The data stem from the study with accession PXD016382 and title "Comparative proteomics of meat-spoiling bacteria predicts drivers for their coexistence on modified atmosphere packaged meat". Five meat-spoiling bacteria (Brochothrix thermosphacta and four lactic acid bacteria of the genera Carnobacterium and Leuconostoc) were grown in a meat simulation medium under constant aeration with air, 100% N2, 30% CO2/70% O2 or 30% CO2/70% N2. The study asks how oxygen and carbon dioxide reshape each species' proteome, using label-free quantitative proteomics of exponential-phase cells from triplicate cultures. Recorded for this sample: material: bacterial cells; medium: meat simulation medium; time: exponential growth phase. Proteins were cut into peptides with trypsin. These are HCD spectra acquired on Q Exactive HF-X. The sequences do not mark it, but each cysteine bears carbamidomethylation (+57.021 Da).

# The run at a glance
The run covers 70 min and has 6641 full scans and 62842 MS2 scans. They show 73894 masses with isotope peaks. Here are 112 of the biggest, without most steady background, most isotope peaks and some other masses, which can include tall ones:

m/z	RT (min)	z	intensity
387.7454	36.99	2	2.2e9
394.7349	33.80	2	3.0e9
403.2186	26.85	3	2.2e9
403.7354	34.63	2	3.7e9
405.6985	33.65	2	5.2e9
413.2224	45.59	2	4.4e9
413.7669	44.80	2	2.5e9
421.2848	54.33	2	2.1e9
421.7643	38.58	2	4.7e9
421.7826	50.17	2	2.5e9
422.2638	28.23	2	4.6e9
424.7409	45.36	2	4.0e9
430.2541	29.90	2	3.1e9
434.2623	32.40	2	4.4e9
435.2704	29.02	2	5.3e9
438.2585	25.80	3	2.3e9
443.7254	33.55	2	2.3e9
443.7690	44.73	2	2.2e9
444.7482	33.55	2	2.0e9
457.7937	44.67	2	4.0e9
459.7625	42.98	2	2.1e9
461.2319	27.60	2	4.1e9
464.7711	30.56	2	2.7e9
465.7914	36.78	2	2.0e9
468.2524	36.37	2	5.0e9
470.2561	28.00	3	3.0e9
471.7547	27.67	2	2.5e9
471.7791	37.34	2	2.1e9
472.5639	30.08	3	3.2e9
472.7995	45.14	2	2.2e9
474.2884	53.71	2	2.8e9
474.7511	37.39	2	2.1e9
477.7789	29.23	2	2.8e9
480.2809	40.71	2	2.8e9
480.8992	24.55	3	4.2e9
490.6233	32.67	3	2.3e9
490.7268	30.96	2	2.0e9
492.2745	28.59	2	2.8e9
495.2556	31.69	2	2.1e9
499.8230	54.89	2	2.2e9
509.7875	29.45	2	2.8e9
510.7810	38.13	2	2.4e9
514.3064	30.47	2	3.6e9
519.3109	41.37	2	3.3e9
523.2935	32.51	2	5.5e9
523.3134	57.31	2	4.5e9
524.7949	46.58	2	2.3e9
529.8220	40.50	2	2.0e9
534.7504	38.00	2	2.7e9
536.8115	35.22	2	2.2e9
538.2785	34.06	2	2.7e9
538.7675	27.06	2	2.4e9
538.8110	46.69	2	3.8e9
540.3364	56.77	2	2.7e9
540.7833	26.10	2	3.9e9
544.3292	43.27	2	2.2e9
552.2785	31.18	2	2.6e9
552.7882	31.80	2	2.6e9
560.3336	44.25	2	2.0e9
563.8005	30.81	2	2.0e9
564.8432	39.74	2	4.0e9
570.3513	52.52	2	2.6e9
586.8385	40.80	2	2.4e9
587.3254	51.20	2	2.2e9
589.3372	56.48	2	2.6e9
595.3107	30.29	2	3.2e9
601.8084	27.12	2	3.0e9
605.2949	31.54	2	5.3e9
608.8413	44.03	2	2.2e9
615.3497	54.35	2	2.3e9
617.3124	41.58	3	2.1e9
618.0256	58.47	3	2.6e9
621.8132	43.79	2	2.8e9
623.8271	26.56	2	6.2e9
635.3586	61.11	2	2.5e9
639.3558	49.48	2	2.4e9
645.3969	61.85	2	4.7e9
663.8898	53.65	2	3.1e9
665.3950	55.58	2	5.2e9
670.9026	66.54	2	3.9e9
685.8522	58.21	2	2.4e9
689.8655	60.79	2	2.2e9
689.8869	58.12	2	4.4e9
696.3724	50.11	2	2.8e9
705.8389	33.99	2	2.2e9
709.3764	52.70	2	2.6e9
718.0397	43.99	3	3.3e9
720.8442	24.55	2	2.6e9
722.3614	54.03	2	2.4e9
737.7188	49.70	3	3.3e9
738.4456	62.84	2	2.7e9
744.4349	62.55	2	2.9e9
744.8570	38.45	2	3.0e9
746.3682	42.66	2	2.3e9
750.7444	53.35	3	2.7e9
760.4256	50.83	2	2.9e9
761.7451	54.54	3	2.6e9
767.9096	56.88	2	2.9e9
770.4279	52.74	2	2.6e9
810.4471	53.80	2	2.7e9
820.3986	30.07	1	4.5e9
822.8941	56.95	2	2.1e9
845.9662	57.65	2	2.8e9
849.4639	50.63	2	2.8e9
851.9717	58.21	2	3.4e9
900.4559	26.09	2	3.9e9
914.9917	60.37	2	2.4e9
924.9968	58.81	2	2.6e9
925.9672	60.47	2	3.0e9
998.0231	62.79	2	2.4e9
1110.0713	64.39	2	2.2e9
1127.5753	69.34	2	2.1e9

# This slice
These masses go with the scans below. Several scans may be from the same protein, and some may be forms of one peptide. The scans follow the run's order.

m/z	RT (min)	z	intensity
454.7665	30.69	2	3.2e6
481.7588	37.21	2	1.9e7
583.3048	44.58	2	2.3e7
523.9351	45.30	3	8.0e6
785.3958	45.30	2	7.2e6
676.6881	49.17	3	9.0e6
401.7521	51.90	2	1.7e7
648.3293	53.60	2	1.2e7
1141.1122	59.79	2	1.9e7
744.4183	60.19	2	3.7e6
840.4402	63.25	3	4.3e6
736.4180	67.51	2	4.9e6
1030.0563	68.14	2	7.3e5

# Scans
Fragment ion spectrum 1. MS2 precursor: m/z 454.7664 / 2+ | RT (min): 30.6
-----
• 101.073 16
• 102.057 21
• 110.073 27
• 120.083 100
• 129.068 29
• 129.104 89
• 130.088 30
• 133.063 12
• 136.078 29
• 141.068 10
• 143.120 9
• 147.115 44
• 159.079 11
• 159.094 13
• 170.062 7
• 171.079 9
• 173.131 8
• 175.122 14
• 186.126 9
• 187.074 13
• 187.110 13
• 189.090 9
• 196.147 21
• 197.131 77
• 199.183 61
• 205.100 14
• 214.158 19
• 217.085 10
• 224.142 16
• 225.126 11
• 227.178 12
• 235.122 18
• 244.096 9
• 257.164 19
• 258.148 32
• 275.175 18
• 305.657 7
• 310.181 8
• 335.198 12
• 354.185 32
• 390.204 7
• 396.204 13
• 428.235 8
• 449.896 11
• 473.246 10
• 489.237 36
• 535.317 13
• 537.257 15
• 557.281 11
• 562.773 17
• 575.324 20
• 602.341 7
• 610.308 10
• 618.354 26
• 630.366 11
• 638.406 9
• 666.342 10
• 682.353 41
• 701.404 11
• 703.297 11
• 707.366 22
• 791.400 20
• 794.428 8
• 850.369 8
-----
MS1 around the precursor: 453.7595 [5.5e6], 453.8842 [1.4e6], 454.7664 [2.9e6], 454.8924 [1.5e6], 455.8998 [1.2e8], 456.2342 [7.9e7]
Identified fragments:
- y1-18, 129.104
- y1-17, 130.088
- y1, 147.115
- a2, 199.183
- b2, 227.178
- y3, 335.198
- y5, 535.317
- y6-64, 618.354
- y6, 682.353
Rank 1: LIM(+15.99)TVSTK [98%]
From: 6-phospho-beta-glucosidase (RAK27_07060, A0AAW9JP56)

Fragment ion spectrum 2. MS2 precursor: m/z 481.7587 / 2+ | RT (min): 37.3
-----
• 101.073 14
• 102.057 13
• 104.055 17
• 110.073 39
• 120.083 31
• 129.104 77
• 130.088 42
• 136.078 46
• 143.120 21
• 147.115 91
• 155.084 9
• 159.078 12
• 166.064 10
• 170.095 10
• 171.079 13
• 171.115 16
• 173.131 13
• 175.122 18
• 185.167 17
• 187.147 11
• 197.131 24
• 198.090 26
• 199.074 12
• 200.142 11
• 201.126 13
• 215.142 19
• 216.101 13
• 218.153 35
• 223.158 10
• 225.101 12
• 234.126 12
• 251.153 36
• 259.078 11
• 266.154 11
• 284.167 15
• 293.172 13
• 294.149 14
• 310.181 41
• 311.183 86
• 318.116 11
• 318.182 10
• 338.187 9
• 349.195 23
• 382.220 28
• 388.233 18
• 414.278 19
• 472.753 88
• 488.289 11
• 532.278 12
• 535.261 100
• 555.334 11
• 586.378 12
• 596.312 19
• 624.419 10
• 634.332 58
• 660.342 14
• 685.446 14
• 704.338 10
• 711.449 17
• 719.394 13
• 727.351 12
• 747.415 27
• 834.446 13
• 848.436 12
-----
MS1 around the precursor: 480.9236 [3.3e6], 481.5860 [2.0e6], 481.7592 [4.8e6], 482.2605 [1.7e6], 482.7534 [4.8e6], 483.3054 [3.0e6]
Identified fragments:
- a1, 101.073
- immonium E, 102.057
- immonium M, 104.055
- y1-18, 129.104
- y1-17, 130.088
- y1, 147.115
- b2-18, 198.090
- b2-17, 199.074
- y2-18, 200.142
- y2-17, 201.126
- b2, 216.101
- y2, 218.153
- internal-GEM, 318.116
- y3, 349.195
- precursor-18^2, 472.753
- y5, 535.261
- b6-18, 596.312
- y6, 634.332
- b7-18, 727.351
- y7, 747.415
- y8, 834.446
Rank 1: QSIVGEMAK [99%]
From: 6-phospho-beta-glucosidase (RAK27_07060, A0AAW9JP56)

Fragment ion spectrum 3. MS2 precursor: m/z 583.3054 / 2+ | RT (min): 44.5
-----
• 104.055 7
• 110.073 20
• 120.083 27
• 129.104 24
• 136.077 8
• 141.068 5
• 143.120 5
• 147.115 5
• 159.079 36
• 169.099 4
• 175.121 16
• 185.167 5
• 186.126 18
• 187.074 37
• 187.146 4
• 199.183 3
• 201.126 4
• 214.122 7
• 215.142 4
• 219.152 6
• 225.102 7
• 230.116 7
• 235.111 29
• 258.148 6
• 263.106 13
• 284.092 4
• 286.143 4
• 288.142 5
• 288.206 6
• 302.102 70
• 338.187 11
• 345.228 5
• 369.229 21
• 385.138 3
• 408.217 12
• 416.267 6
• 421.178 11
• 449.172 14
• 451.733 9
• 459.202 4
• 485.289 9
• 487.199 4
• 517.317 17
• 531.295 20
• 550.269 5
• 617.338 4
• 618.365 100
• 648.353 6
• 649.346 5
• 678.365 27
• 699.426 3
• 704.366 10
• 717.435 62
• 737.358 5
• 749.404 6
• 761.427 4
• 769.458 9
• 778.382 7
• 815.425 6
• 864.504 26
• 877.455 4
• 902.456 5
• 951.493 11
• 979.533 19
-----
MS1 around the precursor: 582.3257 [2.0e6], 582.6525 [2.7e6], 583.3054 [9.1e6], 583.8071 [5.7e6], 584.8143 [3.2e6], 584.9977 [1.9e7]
Identified fragments:
- immonium F, 120.083
- a2, 159.079
- y1, 175.121
- b2, 187.074
- internal-VT, 201.126
- internal-TQ, 230.116
- internal-DF-28, 235.111
- internal-DF, 263.106
- b3-18, 284.092
- y2, 288.206
- b3, 302.102
- y3, 416.267
- a4, 421.178
- b4, 449.172
- y4, 517.317
- y5, 618.365
- y6-18, 699.426
- y6, 717.435
- y7, 864.504
- y8, 979.533
Rank 1: DADFVTTQLR [99%]
From: 6-phospho-beta-glucosidase (RAK27_07060, A0AAW9JP56)

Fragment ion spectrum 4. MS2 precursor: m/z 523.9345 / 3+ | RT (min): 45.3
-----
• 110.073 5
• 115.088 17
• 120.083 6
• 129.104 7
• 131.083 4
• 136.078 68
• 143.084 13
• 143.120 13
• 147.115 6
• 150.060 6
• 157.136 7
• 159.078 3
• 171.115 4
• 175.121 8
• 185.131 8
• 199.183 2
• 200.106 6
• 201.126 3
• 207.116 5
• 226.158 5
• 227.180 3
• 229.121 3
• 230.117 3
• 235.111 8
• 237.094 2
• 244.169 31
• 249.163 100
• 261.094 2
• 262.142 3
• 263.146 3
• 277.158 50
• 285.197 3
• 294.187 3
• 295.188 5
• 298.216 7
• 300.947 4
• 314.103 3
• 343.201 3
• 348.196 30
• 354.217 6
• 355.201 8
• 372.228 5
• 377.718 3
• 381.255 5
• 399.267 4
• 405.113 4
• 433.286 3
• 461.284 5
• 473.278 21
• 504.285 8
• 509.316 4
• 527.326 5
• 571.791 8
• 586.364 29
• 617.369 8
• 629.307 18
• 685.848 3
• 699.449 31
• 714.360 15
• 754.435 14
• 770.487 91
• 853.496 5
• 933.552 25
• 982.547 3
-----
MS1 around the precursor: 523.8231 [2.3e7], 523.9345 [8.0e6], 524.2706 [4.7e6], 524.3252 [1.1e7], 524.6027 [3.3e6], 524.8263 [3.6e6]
Identified fragments:
- immonium H, 110.073
- a2, 115.088
- b2, 143.084
- y1, 175.121
- b3, 200.106
- y6^2, 377.718
- y4, 504.285
- y9^2, 571.791
- y5, 617.369
- y10^2, 629.307
- y11^2, 685.848
- y12^2, 714.360
- y6, 754.435
- y7, 853.496
- y8, 982.547
Rank 1: AAGIDCEVHLTLDR [99%]
From: 6-phospho-beta-glucosidase (RAK27_07060, A0AAW9JP56)
Likely also present: IYALLTQPK/2 at m/z 523.82, with y1 147.115, y2 244.169, b2 277.158, b3 348.196, y3 372.228, b4 461.284, y4 473.278, y5 586.364, y6 699.449, y7 770.487, y8 933.552

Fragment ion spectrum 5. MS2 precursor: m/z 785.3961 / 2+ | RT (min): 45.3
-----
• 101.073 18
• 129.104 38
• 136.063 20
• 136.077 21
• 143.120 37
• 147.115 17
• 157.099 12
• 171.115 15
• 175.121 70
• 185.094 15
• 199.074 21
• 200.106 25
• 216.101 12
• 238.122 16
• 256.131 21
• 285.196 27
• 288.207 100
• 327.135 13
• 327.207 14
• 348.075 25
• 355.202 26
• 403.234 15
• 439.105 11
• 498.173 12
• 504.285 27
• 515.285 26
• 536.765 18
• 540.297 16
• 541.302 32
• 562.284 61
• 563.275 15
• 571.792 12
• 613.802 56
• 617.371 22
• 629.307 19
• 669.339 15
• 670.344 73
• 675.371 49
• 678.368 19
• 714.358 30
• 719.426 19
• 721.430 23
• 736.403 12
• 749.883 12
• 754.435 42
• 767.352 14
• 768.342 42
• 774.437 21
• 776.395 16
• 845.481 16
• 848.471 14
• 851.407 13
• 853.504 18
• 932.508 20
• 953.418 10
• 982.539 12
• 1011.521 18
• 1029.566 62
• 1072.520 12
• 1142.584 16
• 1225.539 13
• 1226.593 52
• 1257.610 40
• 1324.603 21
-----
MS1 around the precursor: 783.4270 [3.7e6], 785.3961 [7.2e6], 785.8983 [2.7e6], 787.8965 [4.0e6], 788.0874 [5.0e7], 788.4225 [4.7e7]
The same neutral mass as scan 4, at another charge and at about the same time. Recurring here: scan 4's y4, y5, y6, y7, y8, y9^2, y10^2 and y12^2.
Identified fragments:
- y1, 175.121
- b3, 200.106
- y3, 403.234
- y4, 504.285
- y9-17^2, 563.275
- y9^2, 571.792
- y5, 617.371
- y10^2, 629.307
- y12^2, 714.358
- y6-18, 736.403
- y13^2, 749.883
- y6, 754.435
- precursor-18^2, 776.395
- y7, 853.504
- b9, 953.418
- y8, 982.539
- y9, 1142.584
- y10, 1257.610
Rank 1: AAGIDCEVHLTLDR [99%]
From: 6-phospho-beta-glucosidase (RAK27_07060, A0AAW9JP56)

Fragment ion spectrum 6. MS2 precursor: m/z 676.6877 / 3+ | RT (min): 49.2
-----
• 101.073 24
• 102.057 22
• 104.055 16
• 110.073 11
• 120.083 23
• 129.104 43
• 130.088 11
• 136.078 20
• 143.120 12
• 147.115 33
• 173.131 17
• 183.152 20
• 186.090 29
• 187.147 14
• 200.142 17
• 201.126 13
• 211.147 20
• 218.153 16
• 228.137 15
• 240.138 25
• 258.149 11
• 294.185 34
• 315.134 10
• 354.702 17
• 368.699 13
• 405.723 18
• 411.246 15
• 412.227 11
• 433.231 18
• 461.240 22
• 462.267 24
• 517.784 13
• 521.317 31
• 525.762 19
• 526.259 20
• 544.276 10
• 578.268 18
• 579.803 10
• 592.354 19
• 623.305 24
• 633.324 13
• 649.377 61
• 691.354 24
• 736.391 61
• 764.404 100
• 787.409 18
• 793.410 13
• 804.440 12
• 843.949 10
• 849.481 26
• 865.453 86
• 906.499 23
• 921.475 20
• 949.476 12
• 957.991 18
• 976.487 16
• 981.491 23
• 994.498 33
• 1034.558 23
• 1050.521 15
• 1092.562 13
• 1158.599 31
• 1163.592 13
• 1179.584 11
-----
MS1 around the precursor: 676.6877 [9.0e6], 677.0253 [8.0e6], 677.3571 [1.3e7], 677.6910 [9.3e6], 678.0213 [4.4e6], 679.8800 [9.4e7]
Identified fragments:
- immonium Q, 101.073
- immonium E, 102.057
- immonium M, 104.055
- immonium H, 110.073
- immonium F, 120.083
- y1-18, 129.104
- y1-17, 130.088
- y1, 147.115
- internal-LS-28, 173.131
- a2, 183.152
- internal-GQ, 186.090
- internal-LS, 201.126
- b2, 211.147
- internal-GGI, 228.137
- y2, 294.185
- internal-GQE, 315.134
- b7^2, 368.699
- y9^2, 433.231
- b10^2, 517.784
- y5, 521.317
- y6, 592.354
- internal-PLSHGM, 623.305
- y7, 649.377
- b7, 736.391
- y8, 764.404
- b8, 849.481
- y9, 865.453
- b9, 906.499
- y19-17^2, 949.476
- y19^2, 957.991
- y10-18, 976.487
- y10, 994.498
- b10, 1034.558
- y12, 1179.584
Rank 1: IPLSHGMIGQETN(+0.98)GAGGIFK [99%]
From: 6-phospho-beta-glucosidase (RAK27_07060, A0AAW9JP56)

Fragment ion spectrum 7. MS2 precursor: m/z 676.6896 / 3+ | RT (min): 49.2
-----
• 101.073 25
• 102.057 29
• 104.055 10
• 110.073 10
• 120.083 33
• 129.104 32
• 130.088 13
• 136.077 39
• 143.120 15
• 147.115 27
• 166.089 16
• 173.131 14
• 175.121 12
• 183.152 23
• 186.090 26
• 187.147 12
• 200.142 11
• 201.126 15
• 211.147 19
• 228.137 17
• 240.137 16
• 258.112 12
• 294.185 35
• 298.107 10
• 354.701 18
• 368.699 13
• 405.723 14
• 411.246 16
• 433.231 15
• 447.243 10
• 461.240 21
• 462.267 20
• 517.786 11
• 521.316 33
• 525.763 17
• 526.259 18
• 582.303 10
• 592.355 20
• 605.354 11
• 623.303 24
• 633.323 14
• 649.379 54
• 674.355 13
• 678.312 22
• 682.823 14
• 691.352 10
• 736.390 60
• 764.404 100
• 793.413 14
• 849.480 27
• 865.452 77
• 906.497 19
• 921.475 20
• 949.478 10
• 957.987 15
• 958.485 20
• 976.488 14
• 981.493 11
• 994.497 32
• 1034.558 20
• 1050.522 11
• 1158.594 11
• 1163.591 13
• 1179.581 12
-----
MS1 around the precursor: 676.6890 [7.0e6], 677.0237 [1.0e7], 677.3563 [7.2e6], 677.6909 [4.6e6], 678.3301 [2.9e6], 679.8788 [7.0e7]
The same precursor as scan 6 and at about the same time. Recurring here: that scan's y6, y7, y8, y9, y9^2, y10, y12 and y19^2.
Identified fragments:
- immonium Q, 101.073
- immonium E, 102.057
- immonium M, 104.055
- immonium H, 110.073
- immonium F, 120.083
- y1-18, 129.104
- y1-17, 130.088
- y1, 147.115
- internal-LS-28, 173.131
- a2, 183.152
- internal-GQ, 186.090
- internal-LS, 201.126
- b2, 211.147
- internal-GGI, 228.137
- internal-QE, 258.112
- y2, 294.185
- b7^2, 368.699
- y9^2, 433.231
- b10^2, 517.786
- y5, 521.316
- b11^2, 582.303
- y6, 592.355
- b6, 605.354
- internal-PLSHGM, 623.303
- y7, 649.379
- b7, 736.390
- y8, 764.404
- b8, 849.480
- y9, 865.452
- b9, 906.497
- y19-17^2, 949.478
- y19^2, 957.987
- y19^2 M+1, 958.485
- y10-18, 976.488
- y10, 994.497
- b10, 1034.558
- y12, 1179.581
Rank 1: IPLSHGMIGQETN(+0.98)GAGGIFK [99%]
From: 6-phospho-beta-glucosidase (RAK27_07060, A0AAW9JP56)

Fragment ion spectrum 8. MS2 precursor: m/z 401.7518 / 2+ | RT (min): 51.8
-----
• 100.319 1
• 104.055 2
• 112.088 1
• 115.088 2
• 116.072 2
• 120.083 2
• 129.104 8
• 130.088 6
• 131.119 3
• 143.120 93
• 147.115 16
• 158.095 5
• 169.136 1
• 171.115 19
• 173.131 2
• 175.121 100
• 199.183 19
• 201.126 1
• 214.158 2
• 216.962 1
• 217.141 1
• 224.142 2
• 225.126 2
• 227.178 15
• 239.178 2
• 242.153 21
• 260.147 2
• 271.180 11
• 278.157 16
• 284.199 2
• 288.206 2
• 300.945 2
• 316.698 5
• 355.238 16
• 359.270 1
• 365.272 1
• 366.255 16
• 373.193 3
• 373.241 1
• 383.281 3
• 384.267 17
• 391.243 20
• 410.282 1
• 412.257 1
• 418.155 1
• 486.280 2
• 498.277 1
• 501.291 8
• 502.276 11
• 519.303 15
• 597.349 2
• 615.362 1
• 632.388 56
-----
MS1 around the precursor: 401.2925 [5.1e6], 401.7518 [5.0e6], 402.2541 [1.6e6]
Identified fragments:
- immonium M, 104.055
- y1-18, 129.104
- y1-17, 130.088
- a2, 143.120
- y1, 147.115
- b2, 171.115
- internal-LL-28, 199.183
- internal-LQ-28, 214.158
- internal-LL, 227.178
- internal-LQ, 242.153
- y2-18, 260.147
- y2, 278.157
- b3, 284.199
- y5^2, 316.698
- internal-LLQ, 355.238
- internal-QLM, 373.193
- y6^2, 373.241
- a4, 384.267
- y3, 391.243
- b4, 412.257
- internal-LQLM, 486.280
- y4-18, 501.291
- y4-17, 502.276
- y4, 519.303
- y5-17, 615.362
- y5, 632.388
Rank 1: GLLQLMK [99%]
From: 6-phospho-beta-glucosidase (RAK27_07060, A0AAW9JP56)

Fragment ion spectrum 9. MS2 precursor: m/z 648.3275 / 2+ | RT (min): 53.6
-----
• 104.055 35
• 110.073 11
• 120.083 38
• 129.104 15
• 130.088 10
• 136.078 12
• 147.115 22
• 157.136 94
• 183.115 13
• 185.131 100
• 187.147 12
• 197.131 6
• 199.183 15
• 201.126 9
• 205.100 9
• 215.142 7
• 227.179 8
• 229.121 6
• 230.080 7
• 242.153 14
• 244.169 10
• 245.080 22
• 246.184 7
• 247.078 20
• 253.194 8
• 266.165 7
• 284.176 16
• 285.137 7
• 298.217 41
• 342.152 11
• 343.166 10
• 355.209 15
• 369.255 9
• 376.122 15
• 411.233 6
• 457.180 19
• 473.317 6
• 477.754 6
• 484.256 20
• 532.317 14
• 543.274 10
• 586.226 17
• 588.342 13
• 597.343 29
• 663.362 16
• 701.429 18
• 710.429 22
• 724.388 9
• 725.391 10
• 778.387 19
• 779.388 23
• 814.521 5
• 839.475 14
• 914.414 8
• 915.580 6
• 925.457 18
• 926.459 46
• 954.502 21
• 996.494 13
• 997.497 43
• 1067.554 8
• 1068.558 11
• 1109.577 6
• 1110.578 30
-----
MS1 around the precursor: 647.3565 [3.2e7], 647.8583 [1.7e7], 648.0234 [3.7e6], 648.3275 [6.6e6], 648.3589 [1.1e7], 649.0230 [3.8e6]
Identified fragments:
- immonium M, 104.055
- immonium H, 110.073
- y1-18, 129.104
- y1-17, 130.088
- y1, 147.115
- a2, 183.115
- y2-18, 266.165
- y2, 284.176
- b3, 342.152
- y3, 355.209
- internal-MDE, 376.122
- y7-18^2, 411.233
- b4, 457.180
- y8^2, 477.754
- y4, 484.256
- y9^2, 543.274
- b5, 586.226
- y5, 597.343
- y6, 710.429
- y7, 839.475
- y8, 954.502
Rank 1: (-17.03)-QVMDELLEAHK [99%]
From: 6-phospho-beta-glucosidase (RAK27_07060, A0AAW9JP56)

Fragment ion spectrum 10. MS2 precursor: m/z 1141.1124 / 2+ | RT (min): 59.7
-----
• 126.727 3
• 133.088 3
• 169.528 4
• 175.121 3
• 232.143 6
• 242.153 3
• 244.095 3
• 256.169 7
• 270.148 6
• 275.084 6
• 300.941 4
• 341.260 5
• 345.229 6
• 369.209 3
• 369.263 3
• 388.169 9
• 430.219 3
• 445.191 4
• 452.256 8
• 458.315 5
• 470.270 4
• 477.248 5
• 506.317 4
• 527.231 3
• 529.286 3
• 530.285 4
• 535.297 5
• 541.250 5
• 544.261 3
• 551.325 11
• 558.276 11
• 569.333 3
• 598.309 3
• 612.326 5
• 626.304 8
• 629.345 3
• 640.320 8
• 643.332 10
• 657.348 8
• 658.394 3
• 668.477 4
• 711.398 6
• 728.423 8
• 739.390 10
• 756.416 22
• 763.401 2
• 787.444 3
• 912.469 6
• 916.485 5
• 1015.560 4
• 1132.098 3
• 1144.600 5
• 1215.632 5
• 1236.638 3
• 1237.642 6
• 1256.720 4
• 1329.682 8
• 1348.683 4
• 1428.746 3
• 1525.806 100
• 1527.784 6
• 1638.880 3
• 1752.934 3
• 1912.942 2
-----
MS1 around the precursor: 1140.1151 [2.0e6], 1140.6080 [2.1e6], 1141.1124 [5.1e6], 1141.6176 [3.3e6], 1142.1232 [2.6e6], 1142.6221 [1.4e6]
Identified fragments:
- y1, 175.121
- y2, 232.143
- b3, 256.169
- internal-CN, 275.084
- y3, 345.229
- internal-LCN, 388.169
- internal-VGLC, 430.219
- internal-GLCN, 445.191
- y4, 458.315
- b5, 529.286
- b6-17, 626.304
- b6, 643.332
- y6, 658.394
- a7, 728.423
- b7-17, 739.390
- b7, 756.416
- y14^2, 763.401
- y7, 787.444
- y8, 916.485
- y9, 1015.560
- precursor-18^2, 1132.098
- y10, 1144.600
- y11, 1215.632
- y12, 1329.682
- y13, 1428.746
- y14, 1525.806
- y15, 1638.880
- y16, 1752.934
Rank 1: VVGLCNIPVNAEVEEAEILGR [99%]
From: 6-phospho-beta-glucosidase (RAK27_07060, A0AAW9JP56)

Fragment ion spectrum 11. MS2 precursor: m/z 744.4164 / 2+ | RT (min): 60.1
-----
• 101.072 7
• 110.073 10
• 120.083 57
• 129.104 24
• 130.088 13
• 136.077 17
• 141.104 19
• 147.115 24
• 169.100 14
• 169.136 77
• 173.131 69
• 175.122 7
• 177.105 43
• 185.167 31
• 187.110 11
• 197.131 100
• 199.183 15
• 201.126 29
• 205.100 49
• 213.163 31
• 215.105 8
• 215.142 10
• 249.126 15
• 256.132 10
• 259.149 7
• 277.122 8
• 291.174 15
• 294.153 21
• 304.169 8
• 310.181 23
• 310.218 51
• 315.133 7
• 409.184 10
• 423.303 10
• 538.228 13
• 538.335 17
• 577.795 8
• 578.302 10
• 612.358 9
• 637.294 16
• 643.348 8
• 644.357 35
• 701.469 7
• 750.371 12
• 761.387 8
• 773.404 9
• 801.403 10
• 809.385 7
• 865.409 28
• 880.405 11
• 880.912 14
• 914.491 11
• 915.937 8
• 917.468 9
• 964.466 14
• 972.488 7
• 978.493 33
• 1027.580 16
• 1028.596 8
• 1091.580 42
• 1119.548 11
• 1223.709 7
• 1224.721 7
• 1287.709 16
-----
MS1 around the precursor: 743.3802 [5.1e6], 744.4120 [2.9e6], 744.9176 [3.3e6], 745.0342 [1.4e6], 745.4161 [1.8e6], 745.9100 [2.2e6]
Identified fragments:
- y1-18, 129.104
- y1-17, 130.088
- y1, 147.115
- a2, 173.131
- b2, 201.126
- y2-17, 277.122
- y2, 294.153
- internal-PVI, 310.218
- y3, 409.184
- internal-PVIL, 423.303
- y4, 538.228
- internal-PVILD, 538.335
- y11-64^2, 612.358
- y5, 637.294
- y11^2, 644.357
- y7, 865.409
- y8-64, 914.491
- y8, 978.493
- y9-64, 1027.580
- y9, 1091.580
- y11-64, 1223.709
- y11-64 M+1, 1224.721
- y11, 1287.709
Rank 1: TVPVILDIVEDM(+15.99)K [99%]
From: 6-phospho-beta-glucosidase (RAK27_07060, A0AAW9JP56)

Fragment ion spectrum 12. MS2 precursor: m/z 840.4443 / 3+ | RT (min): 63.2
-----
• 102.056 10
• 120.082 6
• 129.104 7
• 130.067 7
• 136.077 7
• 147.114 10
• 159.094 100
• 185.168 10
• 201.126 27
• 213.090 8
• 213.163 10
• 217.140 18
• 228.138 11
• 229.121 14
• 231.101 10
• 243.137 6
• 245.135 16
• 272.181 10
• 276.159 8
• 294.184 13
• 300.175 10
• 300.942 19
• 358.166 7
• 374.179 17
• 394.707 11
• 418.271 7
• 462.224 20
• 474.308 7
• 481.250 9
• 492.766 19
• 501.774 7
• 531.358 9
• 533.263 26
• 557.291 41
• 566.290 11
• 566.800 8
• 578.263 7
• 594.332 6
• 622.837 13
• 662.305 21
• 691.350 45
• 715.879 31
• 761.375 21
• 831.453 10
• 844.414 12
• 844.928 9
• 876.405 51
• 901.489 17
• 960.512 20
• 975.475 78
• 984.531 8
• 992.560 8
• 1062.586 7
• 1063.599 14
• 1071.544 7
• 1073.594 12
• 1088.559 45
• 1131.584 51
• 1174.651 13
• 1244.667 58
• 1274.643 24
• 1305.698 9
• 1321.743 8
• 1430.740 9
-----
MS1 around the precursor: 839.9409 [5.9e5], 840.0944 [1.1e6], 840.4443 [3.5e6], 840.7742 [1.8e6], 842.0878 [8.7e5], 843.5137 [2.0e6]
Identified fragments:
- immonium E, 102.056
- y1-18, 129.104
- immonium Y, 136.077
- y1, 147.114
- immonium W, 159.094
- internal-LV-28, 185.168
- internal-VE-28, 201.126
- internal-TE-18, 213.090
- internal-LV, 213.163
- internal-VE, 229.121
- internal-TE, 231.101
- internal-EL, 243.137
- internal-LW-28, 272.181
- y2, 276.159
- internal-LW, 300.175
- b6^2, 394.707
- y4, 462.224
- b8-18^2, 492.766
- b8^2, 501.774
- y5, 533.263
- b9-18^2, 557.291
- b9^2, 566.290
- b4, 578.263
- b10^2, 622.837
- y6, 662.305
- b5, 691.350
- b11^2, 715.879
- y7, 761.375
- y8, 876.405
- b7, 901.489
- y9, 975.475
- b8-18, 984.531
- y10, 1088.559
- b9, 1131.584
- b10, 1244.667
- y11, 1274.643
- b11, 1430.740
Rank 1: RYEELPLTELWLVDVEAGEEK isolated at M+1 [99%]
From: 6-phospho-beta-glucosidase (RAK27_07060, A0AAW9JP56)

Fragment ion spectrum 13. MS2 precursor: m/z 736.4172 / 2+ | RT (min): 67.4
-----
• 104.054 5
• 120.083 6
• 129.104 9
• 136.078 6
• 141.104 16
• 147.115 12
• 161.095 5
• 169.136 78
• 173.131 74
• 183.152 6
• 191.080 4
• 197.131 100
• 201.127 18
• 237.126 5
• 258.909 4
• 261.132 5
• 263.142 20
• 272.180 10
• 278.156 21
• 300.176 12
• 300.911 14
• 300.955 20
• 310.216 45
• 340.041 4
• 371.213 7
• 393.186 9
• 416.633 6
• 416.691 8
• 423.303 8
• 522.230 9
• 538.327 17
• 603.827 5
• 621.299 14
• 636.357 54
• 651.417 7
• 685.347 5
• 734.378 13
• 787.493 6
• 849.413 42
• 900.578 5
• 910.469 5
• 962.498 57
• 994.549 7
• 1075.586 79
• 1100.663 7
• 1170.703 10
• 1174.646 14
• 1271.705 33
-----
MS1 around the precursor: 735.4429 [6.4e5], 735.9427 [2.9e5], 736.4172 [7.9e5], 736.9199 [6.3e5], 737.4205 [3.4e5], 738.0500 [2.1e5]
Relative to scan 11, this peptide measures about 16.00 Da lighter. Shared peaks include scan 11's b2 and y1. Shifted by that mass: that scan's y2 to 278.156, y3 to 393.186, y4 to 522.230, y5 to 621.299, y7 to 849.413.
Identified fragments:
- immonium M, 104.054
- y1-18, 129.104
- y1, 147.115
- internal-VP-28, 169.136
- a2, 173.131
- internal-VP, 197.131
- b2, 201.127
- y2-17, 261.132
- y2, 278.156
- internal-PVI, 310.216
- y3, 393.186
- y7-17^2, 416.691
- internal-PVIL, 423.303
- y4, 522.230
- internal-PVILD, 538.327
- y5, 621.299
- y11^2, 636.357
- internal-PVILDI, 651.417
- y6, 734.378
- y7, 849.413
- y8, 962.498
- y9, 1075.586
- y10, 1174.646
- y11, 1271.705
Rank 1: TVPVILDIVEDMK [99%]
From: 6-phospho-beta-glucosidase (RAK27_07060, A0AAW9JP56)

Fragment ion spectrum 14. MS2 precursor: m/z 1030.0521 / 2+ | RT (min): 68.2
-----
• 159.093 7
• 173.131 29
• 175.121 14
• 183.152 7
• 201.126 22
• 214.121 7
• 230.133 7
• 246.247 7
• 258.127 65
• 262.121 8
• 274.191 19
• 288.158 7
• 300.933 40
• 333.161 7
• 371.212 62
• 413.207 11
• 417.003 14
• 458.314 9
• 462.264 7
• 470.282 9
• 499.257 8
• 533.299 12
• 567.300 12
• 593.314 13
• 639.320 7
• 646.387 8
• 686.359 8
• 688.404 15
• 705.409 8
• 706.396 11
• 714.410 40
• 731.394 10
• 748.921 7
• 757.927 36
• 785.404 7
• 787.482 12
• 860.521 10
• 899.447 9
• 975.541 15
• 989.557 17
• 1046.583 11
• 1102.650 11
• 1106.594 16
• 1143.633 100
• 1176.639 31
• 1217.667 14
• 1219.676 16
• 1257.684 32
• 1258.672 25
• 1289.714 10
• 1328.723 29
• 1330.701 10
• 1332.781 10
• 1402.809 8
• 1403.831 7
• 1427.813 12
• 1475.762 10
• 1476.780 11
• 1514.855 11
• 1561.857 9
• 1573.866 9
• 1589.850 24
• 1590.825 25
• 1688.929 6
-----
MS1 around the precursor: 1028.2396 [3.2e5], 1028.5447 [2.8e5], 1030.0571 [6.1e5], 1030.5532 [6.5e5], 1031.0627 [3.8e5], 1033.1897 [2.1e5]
Identified fragments:
- immonium W, 159.093
- internal-VT-28, 173.131
- y1, 175.121
- internal-VT, 201.126
- internal-VN, 214.121
- a2, 230.133
- b2, 258.127
- internal-NF, 262.121
- internal-NFA, 333.161
- b3, 371.212
- y4, 458.314
- b4, 470.282
- b5-17, 567.300
- y6, 688.404
- b6, 731.394
- b7-17, 785.404
- y7, 787.482
- b8-17, 899.447
- y9, 975.541
- y10, 1046.583
- y11, 1143.633
- y12, 1257.684
- y13, 1328.723
- y15, 1589.850
Rank 1: AWLVNFANPAGMVTEAVLR [98%]
From: 6-phospho-beta-glucosidase (RAK27_07060, A0AAW9JP56)

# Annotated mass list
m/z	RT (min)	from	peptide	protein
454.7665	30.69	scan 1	LIM(+15.99)TVSTK	6-phospho-beta-glucosidase (A0AAW9JP56)
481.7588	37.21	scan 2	QSIVGEMAK	6-phospho-beta-glucosidase (A0AAW9JP56)
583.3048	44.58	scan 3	DADFVTTQLR	6-phospho-beta-glucosidase (A0AAW9JP56)
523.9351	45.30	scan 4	AAGIDCEVHLTLDR	6-phospho-beta-glucosidase (A0AAW9JP56)
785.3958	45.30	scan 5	AAGIDCEVHLTLDR	6-phospho-beta-glucosidase (A0AAW9JP56)
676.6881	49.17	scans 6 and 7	IPLSHGMIGQETN(+0.98)GAGGIFK	6-phospho-beta-glucosidase (A0AAW9JP56)
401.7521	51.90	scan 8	GLLQLMK	6-phospho-beta-glucosidase (A0AAW9JP56)
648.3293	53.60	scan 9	(-17.03)-QVMDELLEAHK	6-phospho-beta-glucosidase (A0AAW9JP56)
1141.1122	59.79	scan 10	VVGLCNIPVNAEVEEAEILGR	6-phospho-beta-glucosidase (A0AAW9JP56)
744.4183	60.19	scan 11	TVPVILDIVEDM(+15.99)K	6-phospho-beta-glucosidase (A0AAW9JP56)
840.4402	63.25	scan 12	RYEELPLTELWLVDVEAGEEK isolated at M+1	6-phospho-beta-glucosidase (A0AAW9JP56)
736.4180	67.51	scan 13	TVPVILDIVEDMK	6-phospho-beta-glucosidase (A0AAW9JP56)
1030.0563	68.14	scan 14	AWLVNFANPAGMVTEAVLR	6-phospho-beta-glucosidase (A0AAW9JP56)

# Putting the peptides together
- Scans 1, 2, 3, 4, 5, 6, 7, 8, 9, 10, 11, 12, 13 and 14: 11 peptides of 6-phospho-beta-glucosidase (RAK27_07060, A0AAW9JP56). These scans cover residues 27-56, 61-74, 80-89, 102-121, 125-137, 143-161, 168-188, 334-341, 380-386 and 422-432 of its 439 residues.